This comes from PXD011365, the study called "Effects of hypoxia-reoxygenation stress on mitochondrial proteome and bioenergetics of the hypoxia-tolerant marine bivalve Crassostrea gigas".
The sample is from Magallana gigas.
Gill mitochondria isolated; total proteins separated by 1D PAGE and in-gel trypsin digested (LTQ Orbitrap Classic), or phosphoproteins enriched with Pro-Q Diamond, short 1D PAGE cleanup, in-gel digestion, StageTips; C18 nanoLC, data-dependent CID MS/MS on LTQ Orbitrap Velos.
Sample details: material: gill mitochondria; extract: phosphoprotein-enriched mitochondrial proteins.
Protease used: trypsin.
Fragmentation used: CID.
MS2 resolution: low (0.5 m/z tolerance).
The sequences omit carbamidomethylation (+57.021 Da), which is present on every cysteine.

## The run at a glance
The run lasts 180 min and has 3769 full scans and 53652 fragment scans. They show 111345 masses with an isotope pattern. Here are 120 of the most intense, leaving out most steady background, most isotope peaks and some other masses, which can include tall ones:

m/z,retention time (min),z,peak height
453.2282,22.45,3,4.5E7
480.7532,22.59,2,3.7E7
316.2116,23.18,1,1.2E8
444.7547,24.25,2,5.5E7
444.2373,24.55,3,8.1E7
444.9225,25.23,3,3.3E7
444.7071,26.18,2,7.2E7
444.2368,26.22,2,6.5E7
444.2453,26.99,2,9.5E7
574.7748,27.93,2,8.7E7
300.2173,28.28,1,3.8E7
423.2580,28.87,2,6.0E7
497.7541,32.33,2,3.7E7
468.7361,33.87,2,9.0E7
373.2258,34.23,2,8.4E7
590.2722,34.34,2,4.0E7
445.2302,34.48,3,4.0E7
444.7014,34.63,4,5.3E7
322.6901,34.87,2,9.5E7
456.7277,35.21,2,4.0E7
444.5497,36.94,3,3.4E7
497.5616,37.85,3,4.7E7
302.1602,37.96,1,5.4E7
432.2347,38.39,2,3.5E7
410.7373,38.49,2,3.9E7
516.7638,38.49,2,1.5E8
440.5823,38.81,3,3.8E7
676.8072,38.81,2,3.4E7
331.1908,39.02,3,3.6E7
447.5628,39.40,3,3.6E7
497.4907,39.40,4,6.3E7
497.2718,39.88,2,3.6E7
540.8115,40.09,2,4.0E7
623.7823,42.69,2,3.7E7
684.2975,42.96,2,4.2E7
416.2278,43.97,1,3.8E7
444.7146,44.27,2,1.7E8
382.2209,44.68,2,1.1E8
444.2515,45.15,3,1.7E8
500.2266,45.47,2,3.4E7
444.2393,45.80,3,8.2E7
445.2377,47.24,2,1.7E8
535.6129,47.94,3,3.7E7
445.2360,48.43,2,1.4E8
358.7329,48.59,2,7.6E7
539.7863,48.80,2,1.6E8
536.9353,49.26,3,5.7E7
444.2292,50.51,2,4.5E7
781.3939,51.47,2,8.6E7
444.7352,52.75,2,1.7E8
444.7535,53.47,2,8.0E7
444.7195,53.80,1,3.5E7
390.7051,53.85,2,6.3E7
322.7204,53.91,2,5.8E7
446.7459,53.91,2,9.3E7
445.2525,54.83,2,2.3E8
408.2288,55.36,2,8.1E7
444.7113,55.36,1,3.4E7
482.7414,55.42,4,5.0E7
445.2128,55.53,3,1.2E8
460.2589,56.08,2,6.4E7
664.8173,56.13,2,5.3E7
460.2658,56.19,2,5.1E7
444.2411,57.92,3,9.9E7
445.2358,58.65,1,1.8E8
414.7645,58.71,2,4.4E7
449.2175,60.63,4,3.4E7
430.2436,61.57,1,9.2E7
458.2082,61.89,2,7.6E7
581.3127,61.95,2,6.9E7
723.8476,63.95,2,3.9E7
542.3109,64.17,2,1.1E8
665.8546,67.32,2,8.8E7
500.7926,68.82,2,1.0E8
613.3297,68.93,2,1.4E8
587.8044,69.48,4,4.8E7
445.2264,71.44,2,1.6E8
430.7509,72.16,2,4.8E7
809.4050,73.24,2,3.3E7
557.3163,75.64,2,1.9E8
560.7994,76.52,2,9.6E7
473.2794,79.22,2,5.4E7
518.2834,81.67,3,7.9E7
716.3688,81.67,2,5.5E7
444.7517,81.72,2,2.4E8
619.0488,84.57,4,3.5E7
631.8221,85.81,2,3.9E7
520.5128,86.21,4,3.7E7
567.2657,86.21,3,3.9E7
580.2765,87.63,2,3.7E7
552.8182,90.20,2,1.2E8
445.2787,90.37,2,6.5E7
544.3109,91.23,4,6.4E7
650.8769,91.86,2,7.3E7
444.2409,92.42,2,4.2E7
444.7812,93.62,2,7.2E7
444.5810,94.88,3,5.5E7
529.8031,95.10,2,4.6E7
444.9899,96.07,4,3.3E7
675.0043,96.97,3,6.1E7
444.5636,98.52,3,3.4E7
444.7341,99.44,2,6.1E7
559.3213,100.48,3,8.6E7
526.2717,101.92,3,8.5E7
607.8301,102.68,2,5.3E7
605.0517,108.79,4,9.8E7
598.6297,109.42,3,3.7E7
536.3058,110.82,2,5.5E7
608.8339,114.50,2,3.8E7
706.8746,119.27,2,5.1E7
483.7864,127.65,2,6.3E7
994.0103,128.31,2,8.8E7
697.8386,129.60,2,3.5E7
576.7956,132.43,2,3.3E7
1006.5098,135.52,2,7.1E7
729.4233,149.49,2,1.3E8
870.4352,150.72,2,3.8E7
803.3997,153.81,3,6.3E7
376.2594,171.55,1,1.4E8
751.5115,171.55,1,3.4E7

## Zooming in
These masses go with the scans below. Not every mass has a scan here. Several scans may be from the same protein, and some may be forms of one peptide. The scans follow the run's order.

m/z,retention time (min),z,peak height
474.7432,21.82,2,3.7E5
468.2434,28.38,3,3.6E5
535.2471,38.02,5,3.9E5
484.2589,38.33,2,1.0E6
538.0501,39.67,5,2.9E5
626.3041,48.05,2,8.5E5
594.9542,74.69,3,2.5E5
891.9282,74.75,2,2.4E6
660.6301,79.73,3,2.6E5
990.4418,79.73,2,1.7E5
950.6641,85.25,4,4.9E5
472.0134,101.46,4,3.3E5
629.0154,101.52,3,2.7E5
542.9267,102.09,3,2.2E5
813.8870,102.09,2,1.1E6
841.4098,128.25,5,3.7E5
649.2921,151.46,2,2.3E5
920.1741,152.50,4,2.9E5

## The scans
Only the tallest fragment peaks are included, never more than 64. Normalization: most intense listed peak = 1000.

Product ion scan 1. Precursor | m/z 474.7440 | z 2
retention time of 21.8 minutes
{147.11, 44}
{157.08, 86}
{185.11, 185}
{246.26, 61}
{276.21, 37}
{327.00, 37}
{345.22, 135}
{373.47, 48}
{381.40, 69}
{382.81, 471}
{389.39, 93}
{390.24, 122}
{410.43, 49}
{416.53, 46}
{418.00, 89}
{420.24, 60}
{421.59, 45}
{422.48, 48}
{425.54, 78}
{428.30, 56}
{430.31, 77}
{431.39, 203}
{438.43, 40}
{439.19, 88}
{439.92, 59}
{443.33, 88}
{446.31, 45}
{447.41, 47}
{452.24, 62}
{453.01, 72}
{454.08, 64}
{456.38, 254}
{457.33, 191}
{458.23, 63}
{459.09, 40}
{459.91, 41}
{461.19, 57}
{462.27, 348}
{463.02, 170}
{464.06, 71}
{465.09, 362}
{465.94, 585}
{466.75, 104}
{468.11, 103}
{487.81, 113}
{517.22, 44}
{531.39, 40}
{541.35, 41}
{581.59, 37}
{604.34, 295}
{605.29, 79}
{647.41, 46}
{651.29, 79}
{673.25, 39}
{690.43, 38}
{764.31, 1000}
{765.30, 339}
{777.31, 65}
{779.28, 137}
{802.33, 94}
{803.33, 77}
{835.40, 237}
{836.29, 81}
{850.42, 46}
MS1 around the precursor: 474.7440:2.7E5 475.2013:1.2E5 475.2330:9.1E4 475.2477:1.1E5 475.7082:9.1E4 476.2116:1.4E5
Annotated peaks:
147.11 → y1 +K
276.21 → y2 +E
389.39 → y3 +L
517.22 → y4 +Q
604.34 → y5 +S
764.31 → y6 +C
382.81 → y6^2
835.40 → y7 +A
185.11 → b2 +IA
345.22 → b3 +C
673.25 → b6 +SQL
802.33 → b7 +E
157.08 → a2
465.94 → precursor-H2O^2
605.29 → y5 isotope
765.30 → y6 isotope
836.29 → y7 isotope
Peptide: IACSQLEK
Est. probability: 99%
Alternative assignments: -

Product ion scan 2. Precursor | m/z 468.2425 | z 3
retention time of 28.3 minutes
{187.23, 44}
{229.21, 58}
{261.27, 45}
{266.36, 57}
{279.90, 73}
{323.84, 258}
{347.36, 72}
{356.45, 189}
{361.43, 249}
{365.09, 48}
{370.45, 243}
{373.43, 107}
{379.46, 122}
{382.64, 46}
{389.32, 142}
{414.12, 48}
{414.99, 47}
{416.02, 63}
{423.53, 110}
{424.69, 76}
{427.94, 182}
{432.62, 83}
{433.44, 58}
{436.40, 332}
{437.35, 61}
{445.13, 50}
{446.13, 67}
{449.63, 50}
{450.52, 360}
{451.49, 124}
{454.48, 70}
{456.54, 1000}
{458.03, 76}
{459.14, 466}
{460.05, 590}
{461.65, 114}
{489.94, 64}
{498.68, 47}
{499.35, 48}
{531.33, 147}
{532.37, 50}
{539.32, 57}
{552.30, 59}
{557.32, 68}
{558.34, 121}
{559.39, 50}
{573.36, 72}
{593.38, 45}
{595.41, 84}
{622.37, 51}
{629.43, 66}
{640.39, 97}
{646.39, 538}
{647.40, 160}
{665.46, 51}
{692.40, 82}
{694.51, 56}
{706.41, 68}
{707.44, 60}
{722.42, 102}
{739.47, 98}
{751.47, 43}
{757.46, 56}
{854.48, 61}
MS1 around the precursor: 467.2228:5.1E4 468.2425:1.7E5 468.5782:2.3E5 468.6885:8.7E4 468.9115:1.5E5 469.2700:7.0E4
Annotated peaks:
261.27 → y2 +NK
389.32 → y3 +Q
460.05 → y4 +A
531.33 → y5 +A
646.39 → y6 +D
323.84 → y6^2
373.43 → y7^2 +V
573.36 → y11^2
557.32 → b5
757.46 → b7 +TV
379.46 → b7^2
539.32 → b5-H2O
640.39 → b6-H2O
739.47 → b7-H2O
370.45 → b7-H2O^2
427.94 → b8-H2O^2
532.37 → y5 isotope
647.40 → y6 isotope
Peptide: EKLGETVDAAQNK
Est. probability: 99%
Alternative assignments: -

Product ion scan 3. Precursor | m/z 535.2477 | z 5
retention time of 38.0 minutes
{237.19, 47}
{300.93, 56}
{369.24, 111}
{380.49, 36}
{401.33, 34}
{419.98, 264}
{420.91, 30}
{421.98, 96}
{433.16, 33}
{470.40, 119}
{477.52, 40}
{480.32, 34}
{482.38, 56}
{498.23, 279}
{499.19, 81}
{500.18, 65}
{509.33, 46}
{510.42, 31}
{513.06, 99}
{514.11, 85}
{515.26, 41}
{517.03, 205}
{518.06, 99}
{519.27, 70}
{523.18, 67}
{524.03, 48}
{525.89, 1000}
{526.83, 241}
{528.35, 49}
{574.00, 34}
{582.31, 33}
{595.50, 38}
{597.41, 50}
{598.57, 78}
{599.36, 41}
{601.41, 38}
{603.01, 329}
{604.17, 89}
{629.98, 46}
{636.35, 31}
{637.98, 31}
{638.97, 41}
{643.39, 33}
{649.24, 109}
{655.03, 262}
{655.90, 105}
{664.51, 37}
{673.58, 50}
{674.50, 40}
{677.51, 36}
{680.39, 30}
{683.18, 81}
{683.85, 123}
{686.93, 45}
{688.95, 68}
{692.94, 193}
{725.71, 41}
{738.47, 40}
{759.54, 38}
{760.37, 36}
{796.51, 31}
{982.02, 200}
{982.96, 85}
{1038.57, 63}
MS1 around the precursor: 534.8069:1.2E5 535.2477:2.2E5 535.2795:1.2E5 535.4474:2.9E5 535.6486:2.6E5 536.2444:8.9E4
Annotated peaks:
369.24 → y3 +GHR
498.23 → y4 +E
597.41 → y5 +V
759.54 → b6
688.95 → b11^2
738.47 → b12^2 +V
982.02 → b16^2
655.03 → b16^3
1038.57 → b17^2 +I
692.94 → b17^3
480.32 → y4-H2O
237.19 → a2
649.24 → y11^2 or b16-H2O^3
499.19 → y4 isotope
Peptide: TYHKNDEEETEVDKEDIVEGHR
Est. probability: 99%
Alternative assignments: -

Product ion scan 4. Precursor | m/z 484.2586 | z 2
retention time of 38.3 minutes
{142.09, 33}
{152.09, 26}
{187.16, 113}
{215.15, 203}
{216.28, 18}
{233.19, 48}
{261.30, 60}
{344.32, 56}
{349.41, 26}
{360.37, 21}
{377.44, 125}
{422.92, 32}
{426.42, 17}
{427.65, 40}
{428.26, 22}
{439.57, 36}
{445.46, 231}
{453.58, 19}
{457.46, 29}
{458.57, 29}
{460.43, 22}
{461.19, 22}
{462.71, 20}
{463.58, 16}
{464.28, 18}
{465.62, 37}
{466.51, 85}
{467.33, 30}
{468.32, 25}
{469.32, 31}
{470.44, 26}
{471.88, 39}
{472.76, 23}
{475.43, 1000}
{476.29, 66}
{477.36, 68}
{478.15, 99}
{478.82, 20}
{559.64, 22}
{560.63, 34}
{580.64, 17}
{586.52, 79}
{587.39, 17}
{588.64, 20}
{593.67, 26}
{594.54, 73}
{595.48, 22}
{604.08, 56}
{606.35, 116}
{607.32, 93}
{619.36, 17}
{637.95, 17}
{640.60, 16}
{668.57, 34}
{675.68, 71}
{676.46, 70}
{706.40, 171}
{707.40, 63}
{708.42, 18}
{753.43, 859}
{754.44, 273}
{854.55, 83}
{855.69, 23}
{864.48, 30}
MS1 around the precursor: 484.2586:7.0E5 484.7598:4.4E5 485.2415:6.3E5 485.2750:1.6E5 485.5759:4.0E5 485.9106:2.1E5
Annotated peaks:
477.36 → y4
606.35 → y5 +E
753.43 → y6 +F
377.44 → y6^2
854.55 → y7 +T
215.15 → b2 +LT
619.36 → b5 +FEQ
344.32 → b3-H2O
187.16 → a2
475.43 → precursor-H2O^2
754.44 → y6 isotope
855.69 → y7 isotope
Peptide: LTFEQTTK
Est. probability: 99%
Alternative assignments: -

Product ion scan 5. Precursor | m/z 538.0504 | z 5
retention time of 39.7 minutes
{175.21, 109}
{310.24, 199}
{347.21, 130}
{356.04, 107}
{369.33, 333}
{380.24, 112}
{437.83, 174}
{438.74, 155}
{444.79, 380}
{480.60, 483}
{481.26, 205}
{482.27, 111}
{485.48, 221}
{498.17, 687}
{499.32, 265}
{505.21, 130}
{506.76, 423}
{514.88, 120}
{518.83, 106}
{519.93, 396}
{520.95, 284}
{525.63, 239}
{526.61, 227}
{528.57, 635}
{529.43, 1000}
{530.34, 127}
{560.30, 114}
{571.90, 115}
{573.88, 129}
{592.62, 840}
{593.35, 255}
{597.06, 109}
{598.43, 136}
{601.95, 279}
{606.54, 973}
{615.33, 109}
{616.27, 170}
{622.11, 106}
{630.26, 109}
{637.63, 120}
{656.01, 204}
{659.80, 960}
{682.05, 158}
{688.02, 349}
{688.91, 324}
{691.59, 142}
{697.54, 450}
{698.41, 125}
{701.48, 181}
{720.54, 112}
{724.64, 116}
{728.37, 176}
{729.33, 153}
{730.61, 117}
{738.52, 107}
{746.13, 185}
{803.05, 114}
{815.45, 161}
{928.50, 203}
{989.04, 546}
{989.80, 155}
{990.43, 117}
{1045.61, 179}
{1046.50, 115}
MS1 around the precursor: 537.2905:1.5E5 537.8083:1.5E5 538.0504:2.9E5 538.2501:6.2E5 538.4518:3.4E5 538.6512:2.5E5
Annotated peaks:
175.21 → y1 +R
369.33 → y3 +GH
498.17 → y4 +E
606.54 → y10^2
656.01 → y11^2 +V
437.83 → y11^3
720.54 → y12^2 +E
480.60 → y12^3
380.24 → b6^2
444.79 → b7^2 +E
573.88 → b9^2 +EE
738.52 → b12^2 +TEV
803.05 → b13^2 +E
989.04 → b16^2 +KED
659.80 → b16^3
1045.61 → b17^2 +I
697.54 → b17^3
730.61 → b18^3 +V
499.32 → y4 isotope
Peptide: TYHKNDEEETEVEKEDIVEGHR
Est. probability: 99%
Alternative assignments: -

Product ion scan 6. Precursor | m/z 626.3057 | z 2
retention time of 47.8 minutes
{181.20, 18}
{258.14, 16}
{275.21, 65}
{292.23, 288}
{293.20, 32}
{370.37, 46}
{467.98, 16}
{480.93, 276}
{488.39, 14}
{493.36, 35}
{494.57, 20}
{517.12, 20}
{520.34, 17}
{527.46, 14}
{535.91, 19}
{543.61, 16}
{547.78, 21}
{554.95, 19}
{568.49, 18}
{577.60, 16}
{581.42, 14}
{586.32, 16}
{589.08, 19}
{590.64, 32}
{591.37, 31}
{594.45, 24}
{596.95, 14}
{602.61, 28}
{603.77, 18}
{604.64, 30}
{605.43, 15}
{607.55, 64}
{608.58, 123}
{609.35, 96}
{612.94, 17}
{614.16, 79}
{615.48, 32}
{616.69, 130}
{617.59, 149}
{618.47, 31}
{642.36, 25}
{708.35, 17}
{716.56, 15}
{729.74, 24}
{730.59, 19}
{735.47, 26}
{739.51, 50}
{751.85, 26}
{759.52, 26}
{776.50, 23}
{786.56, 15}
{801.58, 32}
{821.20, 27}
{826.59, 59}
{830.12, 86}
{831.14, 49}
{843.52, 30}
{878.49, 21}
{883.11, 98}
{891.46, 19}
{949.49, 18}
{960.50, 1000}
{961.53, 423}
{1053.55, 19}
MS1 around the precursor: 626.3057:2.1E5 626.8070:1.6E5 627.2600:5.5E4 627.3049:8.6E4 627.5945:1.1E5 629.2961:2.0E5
Annotated peaks:
493.36 → y4
735.47 → y6 +LE
960.50 → y8 +PQ
480.93 → y8^2
292.23 → b2 +YQ
759.52 → b6
275.21 → b2-NH3
843.52 → b7-NH3
617.59 → precursor-H2O^2
961.53 → y8 isotope
Peptide: YQPQLETMNK
Est. probability: 75%
Alternative assignments: other (confidence 25%)

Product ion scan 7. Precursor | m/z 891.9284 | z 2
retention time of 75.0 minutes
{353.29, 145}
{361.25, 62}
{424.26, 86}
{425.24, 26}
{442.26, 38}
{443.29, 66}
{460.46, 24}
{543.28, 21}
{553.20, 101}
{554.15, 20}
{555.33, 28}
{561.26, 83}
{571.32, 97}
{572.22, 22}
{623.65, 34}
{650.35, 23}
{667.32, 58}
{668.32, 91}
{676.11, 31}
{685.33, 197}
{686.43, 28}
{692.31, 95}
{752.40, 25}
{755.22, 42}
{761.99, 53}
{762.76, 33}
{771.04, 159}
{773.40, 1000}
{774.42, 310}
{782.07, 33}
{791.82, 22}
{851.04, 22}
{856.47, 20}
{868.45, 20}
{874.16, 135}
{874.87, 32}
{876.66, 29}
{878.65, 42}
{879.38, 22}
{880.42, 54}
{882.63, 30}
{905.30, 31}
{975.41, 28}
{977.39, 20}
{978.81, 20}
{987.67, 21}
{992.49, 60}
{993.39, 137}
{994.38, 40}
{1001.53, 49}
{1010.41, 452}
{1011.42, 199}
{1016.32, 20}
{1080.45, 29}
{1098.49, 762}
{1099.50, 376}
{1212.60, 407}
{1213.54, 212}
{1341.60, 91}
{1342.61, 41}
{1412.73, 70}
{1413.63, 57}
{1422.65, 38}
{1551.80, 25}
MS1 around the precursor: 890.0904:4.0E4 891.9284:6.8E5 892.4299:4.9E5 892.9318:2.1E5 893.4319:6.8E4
Annotated peaks:
361.25 → y3 +EGR
561.26 → y5 +TV
773.40 → y7 +PD
1001.53 → y9 +DL
1098.49 → y10 +P
1212.60 → y11 +N
1341.60 → y12 +E
1412.73 → y13 +A
771.04 → y14^2 +Q
571.32 → b5
685.33 → b6 +N
1010.41 → b9 +PDL
1422.65 → b13
1551.80 → b14 +E
443.29 → y4-NH3
868.45 → y8-H2O
1080.45 → y10-H2O
353.29 → b3-H2O
424.26 → b4-H2O
553.20 → b5-H2O
667.32 → b6-H2O
668.32 → b6-NH3
879.38 → b8-H2O
880.42 → b8-NH3
992.49 → b9-H2O
993.39 → b9-NH3
554.15 → b5-H2O isotope
572.22 → b5 isotope
686.43 → b6 isotope
774.42 → y7 isotope
994.38 → b9-NH3 isotope
1011.42 → b9 isotope
1099.50 → y10 isotope
1213.54 → y11 isotope
1342.61 → y12 isotope
1413.63 → y13 isotope
Peptide: EIQAENPDLPDTVEGR
Est. probability: 99%
Alternative assignments: -

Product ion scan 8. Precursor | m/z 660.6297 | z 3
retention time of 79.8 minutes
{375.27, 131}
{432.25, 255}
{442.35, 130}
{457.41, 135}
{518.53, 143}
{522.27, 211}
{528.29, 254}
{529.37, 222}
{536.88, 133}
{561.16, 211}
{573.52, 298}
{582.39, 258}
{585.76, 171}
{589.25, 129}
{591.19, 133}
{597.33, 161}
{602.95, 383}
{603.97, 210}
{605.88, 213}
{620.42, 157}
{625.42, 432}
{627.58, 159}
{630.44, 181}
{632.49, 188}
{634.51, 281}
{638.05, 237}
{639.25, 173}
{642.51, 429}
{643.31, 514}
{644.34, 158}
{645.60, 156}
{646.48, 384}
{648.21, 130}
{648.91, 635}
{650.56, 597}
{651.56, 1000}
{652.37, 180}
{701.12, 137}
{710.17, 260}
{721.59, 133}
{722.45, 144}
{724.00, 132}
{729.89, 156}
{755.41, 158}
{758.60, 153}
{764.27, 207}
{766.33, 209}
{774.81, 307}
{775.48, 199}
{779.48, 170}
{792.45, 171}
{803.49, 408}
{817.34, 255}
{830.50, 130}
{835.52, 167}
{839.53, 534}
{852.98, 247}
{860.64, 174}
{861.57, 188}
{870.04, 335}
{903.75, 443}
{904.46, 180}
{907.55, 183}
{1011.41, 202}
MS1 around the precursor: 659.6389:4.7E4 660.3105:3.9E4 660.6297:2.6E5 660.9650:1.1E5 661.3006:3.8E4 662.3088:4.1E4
Annotated peaks:
375.27 → y3 +VTR
522.27 → y4 +F
650.56 → y5 +Q
779.48 → y6 +E
907.55 → y7 +Q
518.53 → y8^2 +Q
582.39 → y9^2 +Q
646.48 → y10^2 +Q
774.81 → y12^2 +EQ
839.53 → y13^2 +E
432.25 → b3 +[Acetyl]-MEE
561.16 → b4 +E
817.34 → b6 +QQ
729.89 → b11^2
803.49 → b12^2 +F
852.98 → b13^2 +V
903.75 → b14^2 or y14^2
Peptide: [Acetyl]-MEEEQQQQQEQFVTR
Est. probability: 99%
Alternative assignments: -

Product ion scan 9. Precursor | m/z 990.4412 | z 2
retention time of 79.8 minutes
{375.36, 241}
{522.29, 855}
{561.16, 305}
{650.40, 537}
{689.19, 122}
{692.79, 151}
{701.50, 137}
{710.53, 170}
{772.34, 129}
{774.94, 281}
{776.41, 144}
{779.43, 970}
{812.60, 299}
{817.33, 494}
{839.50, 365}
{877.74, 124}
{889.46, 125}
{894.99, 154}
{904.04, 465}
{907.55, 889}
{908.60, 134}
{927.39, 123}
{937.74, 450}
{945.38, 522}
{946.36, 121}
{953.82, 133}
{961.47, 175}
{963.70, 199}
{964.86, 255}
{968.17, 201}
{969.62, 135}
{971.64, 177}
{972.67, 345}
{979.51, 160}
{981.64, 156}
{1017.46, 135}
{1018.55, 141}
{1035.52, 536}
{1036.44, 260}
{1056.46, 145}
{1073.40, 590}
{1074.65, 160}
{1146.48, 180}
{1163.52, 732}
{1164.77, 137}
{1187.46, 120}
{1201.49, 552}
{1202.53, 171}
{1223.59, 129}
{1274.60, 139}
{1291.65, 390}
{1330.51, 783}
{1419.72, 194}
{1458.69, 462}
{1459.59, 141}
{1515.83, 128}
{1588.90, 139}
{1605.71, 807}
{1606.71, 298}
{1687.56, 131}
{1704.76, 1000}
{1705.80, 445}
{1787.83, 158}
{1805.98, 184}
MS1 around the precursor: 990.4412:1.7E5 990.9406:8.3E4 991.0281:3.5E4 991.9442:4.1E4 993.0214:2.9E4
Same neutral mass as scan 8, at another charge and at about the same time. Recurring here: that scan's b6, y3, y4, y5, y6, y7, y12^2 and y13^2.
Annotated peaks:
375.36 → y3 +VTR
522.29 → y4 +F
650.40 → y5 +Q
779.43 → y6 +E
907.55 → y7 +Q
1035.52 → y8 +Q
1163.52 → y9 +Q
1291.65 → y10 +Q
1419.72 → y11 +Q
710.53 → y11^2
774.94 → y12^2 +E
839.50 → y13^2 +E
904.04 → y14^2 +E
561.16 → b4
689.19 → b5 +Q
817.33 → b6 +Q
945.38 → b7 +Q
1073.40 → b8 +Q
1201.49 → b9 +Q
1330.51 → b10 +E
1458.69 → b11 +Q
1605.71 → b12 +F
1704.76 → b13 +V
889.46 → y7-H2O
1017.46 → y8-H2O
1018.55 → y8-NH3
1146.48 → y9-NH3
1274.60 → y10-NH3
701.50 → y11-H2O^2
894.99 → y14-H2O^2
927.39 → b7-H2O
1056.46 → b8-NH3
1787.83 → b14-H2O
981.64 → precursor-H2O^2
908.60 → y7 isotope
946.36 → b7 isotope
1036.44 → y8 isotope
1202.53 → b9 isotope
1459.59 → b11 isotope
1606.71 → b12 isotope
1705.80 → b13 isotope
Peptide: [Acetyl]-MEEEQQQQQEQFVTR
Est. probability: 99%
Alternative assignments: -

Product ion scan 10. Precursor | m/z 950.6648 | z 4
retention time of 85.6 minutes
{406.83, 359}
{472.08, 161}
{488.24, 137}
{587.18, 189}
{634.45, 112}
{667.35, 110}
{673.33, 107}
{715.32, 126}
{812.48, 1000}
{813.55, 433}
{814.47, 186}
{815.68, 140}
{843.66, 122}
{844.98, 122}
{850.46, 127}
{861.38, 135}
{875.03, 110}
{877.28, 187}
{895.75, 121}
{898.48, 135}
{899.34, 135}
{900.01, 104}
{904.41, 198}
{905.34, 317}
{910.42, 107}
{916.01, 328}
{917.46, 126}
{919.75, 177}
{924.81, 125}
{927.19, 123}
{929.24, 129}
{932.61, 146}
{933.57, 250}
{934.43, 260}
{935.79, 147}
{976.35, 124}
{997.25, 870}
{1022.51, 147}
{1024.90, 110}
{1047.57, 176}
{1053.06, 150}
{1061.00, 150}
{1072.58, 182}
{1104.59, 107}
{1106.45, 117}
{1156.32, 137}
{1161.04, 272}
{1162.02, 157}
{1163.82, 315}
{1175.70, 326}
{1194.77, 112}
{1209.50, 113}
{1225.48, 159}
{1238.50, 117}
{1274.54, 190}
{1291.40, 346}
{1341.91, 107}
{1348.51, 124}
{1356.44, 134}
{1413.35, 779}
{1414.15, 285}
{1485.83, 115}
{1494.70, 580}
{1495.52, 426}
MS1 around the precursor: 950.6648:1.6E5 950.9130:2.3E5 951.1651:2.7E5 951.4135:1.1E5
Annotated peaks:
472.08 → y4
587.18 → y5 +D
715.32 → y6 +Q
812.48 → y7 +P
406.83 → y7^2
1047.57 → y17^2
1225.48 → b20^2
1348.51 → b22^2 +MD
1413.35 → b23^2 +E
1494.70 → b24^2 +Y
1175.70 → b29^3
1291.40 → y21^2 or b21^2
813.55 → y7 isotope
Peptide: YLPAEEEEEKEN[Deamidated]EDEKEEVEMDEYPQDPVTR
Est. probability: 80%
Alternative assignments: other (confidence 20%)

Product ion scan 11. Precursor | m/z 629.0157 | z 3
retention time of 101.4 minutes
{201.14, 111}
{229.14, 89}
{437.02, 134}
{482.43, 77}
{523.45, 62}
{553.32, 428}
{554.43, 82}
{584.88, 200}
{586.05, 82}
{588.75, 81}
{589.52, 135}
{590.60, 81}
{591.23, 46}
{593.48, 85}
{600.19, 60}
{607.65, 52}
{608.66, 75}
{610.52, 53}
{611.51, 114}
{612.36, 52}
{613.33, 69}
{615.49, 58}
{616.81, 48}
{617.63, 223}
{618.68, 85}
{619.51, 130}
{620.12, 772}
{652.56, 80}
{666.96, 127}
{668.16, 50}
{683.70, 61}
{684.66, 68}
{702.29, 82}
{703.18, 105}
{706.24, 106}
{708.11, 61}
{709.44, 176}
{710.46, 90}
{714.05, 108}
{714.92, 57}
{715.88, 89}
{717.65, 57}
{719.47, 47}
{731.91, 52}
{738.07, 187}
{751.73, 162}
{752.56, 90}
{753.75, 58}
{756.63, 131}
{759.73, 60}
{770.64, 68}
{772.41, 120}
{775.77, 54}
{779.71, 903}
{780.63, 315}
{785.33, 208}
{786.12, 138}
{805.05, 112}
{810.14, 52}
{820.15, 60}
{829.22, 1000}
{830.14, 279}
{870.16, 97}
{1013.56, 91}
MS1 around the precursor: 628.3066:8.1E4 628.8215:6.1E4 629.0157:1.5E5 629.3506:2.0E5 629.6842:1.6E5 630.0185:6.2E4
Annotated peaks:
482.43 → y4
553.32 → y5 +A
652.56 → y6 +V
709.44 → y7 +G
437.02 → y8^2 +Y
706.24 → y13^2
779.71 → y14^2 +F
829.22 → y15^2 +V
229.14 → b2 +DL
1013.56 → b9
588.75 → b10^2 +Y
617.63 → b11^2 +G
666.96 → b12^2 +V
702.29 → b13^2 +A
870.16 → b16^2 +VVH
613.33 → b5-H2O
201.14 → a2
554.43 → y5 isotope
710.46 → y7 isotope
Peptide: DLVFRPIGDYGVAVVHK
Est. probability: 99%
Alternative assignments: -

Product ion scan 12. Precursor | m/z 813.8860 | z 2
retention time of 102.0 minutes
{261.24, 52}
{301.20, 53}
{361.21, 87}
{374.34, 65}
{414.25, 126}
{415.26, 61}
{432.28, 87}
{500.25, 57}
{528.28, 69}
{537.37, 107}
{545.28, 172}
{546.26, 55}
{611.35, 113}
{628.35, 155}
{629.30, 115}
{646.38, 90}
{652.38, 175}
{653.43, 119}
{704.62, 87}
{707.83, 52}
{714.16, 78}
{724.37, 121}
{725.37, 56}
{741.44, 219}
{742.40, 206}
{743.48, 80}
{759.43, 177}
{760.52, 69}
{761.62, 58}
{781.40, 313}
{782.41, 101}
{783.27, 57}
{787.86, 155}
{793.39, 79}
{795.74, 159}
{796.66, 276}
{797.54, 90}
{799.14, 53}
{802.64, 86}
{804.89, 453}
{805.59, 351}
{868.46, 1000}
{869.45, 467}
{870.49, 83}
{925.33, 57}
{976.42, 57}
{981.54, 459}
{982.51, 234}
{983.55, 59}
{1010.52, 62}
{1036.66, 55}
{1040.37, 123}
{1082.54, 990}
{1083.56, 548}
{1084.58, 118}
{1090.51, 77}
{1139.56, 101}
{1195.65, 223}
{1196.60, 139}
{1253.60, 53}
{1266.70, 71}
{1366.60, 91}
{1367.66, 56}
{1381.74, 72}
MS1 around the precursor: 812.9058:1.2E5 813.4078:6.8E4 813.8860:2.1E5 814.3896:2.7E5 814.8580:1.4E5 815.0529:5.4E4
Annotated peaks:
261.24 → y2 +NK
374.34 → y3 +I
537.37 → y4 +Y
652.38 → y5 +D
781.40 → y6 +E
868.46 → y7 +S
981.54 → y8 +L
1082.54 → y9 +T
1195.65 → y10 +L
1266.70 → y11 +A
1381.74 → y12 +D
361.21 → b3 +MND
432.28 → b4 +A
545.28 → b5 +L
646.38 → b6 +T
759.43 → b7 +L
1090.51 → b10 +SED
1253.60 → b11 +Y
1366.60 → b12 +I
414.25 → b4-H2O
528.28 → b5-NH3
628.35 → b6-H2O
741.44 → b7-H2O
804.89 → precursor-H2O^2
546.26 → b5 isotope
760.52 → b7 isotope
782.41 → y6 isotope
869.45 → y7 isotope
982.51 → y8 isotope
1083.56 → y9 isotope
1196.60 → y10 isotope
1367.66 → b12 isotope
Peptide: MNDALTLSEDYINK
Est. probability: 99%
Alternative assignments: -

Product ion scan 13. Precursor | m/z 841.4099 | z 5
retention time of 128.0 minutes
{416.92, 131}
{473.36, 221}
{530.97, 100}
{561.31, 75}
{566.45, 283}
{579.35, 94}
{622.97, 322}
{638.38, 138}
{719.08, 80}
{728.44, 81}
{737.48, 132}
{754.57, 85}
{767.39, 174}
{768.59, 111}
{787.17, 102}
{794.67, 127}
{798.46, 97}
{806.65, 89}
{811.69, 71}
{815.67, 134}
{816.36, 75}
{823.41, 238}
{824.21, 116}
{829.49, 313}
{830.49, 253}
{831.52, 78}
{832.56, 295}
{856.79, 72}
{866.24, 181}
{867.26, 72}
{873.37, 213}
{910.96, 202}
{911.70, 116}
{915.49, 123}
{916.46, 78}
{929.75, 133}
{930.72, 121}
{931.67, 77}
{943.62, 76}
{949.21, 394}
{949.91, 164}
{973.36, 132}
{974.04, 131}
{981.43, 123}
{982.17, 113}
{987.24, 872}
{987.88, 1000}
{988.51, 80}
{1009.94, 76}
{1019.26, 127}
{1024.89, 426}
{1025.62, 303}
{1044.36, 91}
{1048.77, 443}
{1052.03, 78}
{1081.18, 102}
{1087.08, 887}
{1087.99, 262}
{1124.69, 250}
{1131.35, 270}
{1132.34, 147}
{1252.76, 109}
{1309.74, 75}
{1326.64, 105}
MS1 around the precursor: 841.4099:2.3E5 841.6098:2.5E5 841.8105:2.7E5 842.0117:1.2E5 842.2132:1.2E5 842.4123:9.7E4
Annotated peaks:
754.57 → y21^3
1252.76 → y23^2 +NE
873.37 → y24^3 +I
910.96 → y25^3 +L
949.21 → y26^3 +D
987.24 → y27^3 +N
1024.89 → y28^3 +I
1048.77 → y29^3 +A
1087.08 → y30^3 +D
1124.69 → y31^3 +L
832.56 → b7
416.92 → b7^2
473.36 → b8^2 +L
530.97 → b9^2 +D
566.45 → b10^2 +A
622.97 → b11^2 +I
737.48 → b13^2 +ND
1326.64 → y12-H2O
1131.35 → y21^2 or b10
Peptide: YRPTDAQLDAINDLINESDLSQAAEDEDGEKTEALKPK
Est. probability: 90%
Alternative assignments: -

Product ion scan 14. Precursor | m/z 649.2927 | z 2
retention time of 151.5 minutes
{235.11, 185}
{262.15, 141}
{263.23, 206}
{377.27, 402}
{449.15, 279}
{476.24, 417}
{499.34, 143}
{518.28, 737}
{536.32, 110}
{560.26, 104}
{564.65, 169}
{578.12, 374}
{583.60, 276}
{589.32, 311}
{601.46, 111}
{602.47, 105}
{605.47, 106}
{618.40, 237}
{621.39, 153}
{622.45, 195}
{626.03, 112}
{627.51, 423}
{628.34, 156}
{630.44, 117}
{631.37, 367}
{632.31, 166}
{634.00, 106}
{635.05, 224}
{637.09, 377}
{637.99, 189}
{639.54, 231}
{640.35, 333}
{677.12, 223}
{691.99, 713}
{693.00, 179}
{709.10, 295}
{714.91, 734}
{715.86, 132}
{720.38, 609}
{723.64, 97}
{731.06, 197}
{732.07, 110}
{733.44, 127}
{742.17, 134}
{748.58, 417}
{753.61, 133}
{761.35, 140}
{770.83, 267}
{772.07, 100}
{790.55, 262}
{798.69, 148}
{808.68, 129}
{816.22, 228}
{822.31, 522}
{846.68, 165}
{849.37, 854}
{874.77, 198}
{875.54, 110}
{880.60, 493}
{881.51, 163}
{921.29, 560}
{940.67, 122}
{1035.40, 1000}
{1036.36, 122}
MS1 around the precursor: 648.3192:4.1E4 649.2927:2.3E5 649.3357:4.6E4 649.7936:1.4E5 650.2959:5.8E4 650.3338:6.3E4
Annotated peaks:
262.15 → y2 +DK
377.27 → y3 +D
476.24 → y4 +V
589.32 → y5 +I
720.38 → y6 +M
849.37 → y7 +E
1035.40 → y8 +W
518.28 → y8^2
263.23 → b2 +DF
449.15 → b3 +W
578.12 → b4 +E
709.10 → b5 +M
822.31 → b6 +I
921.29 → b7 +V
560.26 → b4-H2O
235.11 → a2
640.35 → precursor-H2O^2
Peptide: DFWEMIVDDK
Est. probability: 99%
Alternative assignments: -

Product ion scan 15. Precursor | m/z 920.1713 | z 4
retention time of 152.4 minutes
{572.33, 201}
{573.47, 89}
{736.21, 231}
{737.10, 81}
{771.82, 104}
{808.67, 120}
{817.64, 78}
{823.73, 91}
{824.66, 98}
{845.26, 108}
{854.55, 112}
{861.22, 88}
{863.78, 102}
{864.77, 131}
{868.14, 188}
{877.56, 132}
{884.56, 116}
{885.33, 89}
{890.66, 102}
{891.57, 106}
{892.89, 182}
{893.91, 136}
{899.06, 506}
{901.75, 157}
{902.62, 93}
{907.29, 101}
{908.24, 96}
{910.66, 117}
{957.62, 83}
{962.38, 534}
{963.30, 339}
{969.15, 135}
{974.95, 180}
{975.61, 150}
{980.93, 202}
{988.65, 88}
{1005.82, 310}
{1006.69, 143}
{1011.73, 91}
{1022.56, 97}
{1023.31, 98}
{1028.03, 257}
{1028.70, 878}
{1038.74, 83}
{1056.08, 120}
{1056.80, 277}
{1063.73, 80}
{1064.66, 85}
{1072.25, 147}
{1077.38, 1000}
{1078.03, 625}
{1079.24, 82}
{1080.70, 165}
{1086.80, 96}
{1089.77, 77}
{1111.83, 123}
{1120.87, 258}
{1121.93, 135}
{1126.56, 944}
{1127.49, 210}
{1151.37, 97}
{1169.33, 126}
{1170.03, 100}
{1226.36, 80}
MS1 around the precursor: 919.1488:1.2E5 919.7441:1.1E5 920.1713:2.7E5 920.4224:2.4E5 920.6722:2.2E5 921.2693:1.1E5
Annotated peaks: no ion series assigned
Peptide: no confident match

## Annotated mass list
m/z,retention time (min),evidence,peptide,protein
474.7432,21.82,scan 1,IACSQLEK,Adipophilin (K1PJC1)
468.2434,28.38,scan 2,EKLGETVDAAQNK,Adipophilin (K1PJC1)
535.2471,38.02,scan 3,TYHKNDEEETEVDKEDIVEGHR,a variant or close relative of ATP-dependent DNA helicase II subunit 2 (K1Q7H0)
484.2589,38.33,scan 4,LTFEQTTK,Uncharacterized protein (A0A8W8JT75)
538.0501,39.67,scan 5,TYHKNDEEETEVEKEDIVEGHR,ATP-dependent DNA helicase II subunit 2 (K1Q7H0)
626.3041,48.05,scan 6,YQPQLETMNK (uncertain),"Adipophilin (K1PJC1), if the peptide is right"
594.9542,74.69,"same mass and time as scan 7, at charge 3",EIQAENPDLPDTVEGR,Adipophilin (K1PJC1)
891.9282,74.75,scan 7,EIQAENPDLPDTVEGR,Adipophilin (K1PJC1)
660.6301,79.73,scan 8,[Acetyl]-MEEEQQQQQEQFVTR,Adipophilin (K1PJC1)
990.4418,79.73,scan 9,[Acetyl]-MEEEQQQQQEQFVTR,Adipophilin (K1PJC1)
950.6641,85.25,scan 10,YLPAEEEEEKEN[Deamidated]EDEKEEVEMDEYPQDPVTR (uncertain),"Adipophilin (K1PJC1), if the peptide is right"
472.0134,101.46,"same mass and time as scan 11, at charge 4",DLVFRPIGDYGVAVVHK,Uncharacterized protein (A0A8W8JT75)
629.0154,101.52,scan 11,DLVFRPIGDYGVAVVHK,Uncharacterized protein (A0A8W8JT75)
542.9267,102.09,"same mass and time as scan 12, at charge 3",MNDALTLSEDYINK,Adipophilin (K1PJC1)
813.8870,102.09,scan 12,MNDALTLSEDYINK,Adipophilin (K1PJC1)
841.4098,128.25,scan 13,YRPTDAQLDAINDLINESDLSQAAEDEDGEKTEALKPK,ATP-dependent DNA helicase II subunit 2 (K1Q7H0)
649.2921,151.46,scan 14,DFWEMIVDDK,ATP-dependent DNA helicase II subunit 2 (K1Q7H0)
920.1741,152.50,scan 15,unknown,-

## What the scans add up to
- Scans 1, 2, 7, 8, 9 and 12: 5 peptides of Adipophilin (CGI_10003372, K1PJC1, Magallana gigas). These scans cover residues 27-41, 104-111, 201-214, 298-310 and 317-332 of its 473 residues. Scans 6 and 10 may belong here too.
- Scans 3, 5, 13 and 14: 4 peptides of ATP-dependent DNA helicase II subunit 2 (CGI_10024074, K1Q7H0, Magallana gigas) or of its close relatives.
- Scans 4 and 11: 2 peptides of Uncharacterized protein (A0A8W8JT75, Magallana gigas). These scans cover residues 108-124 and 127-134 of its 312 residues.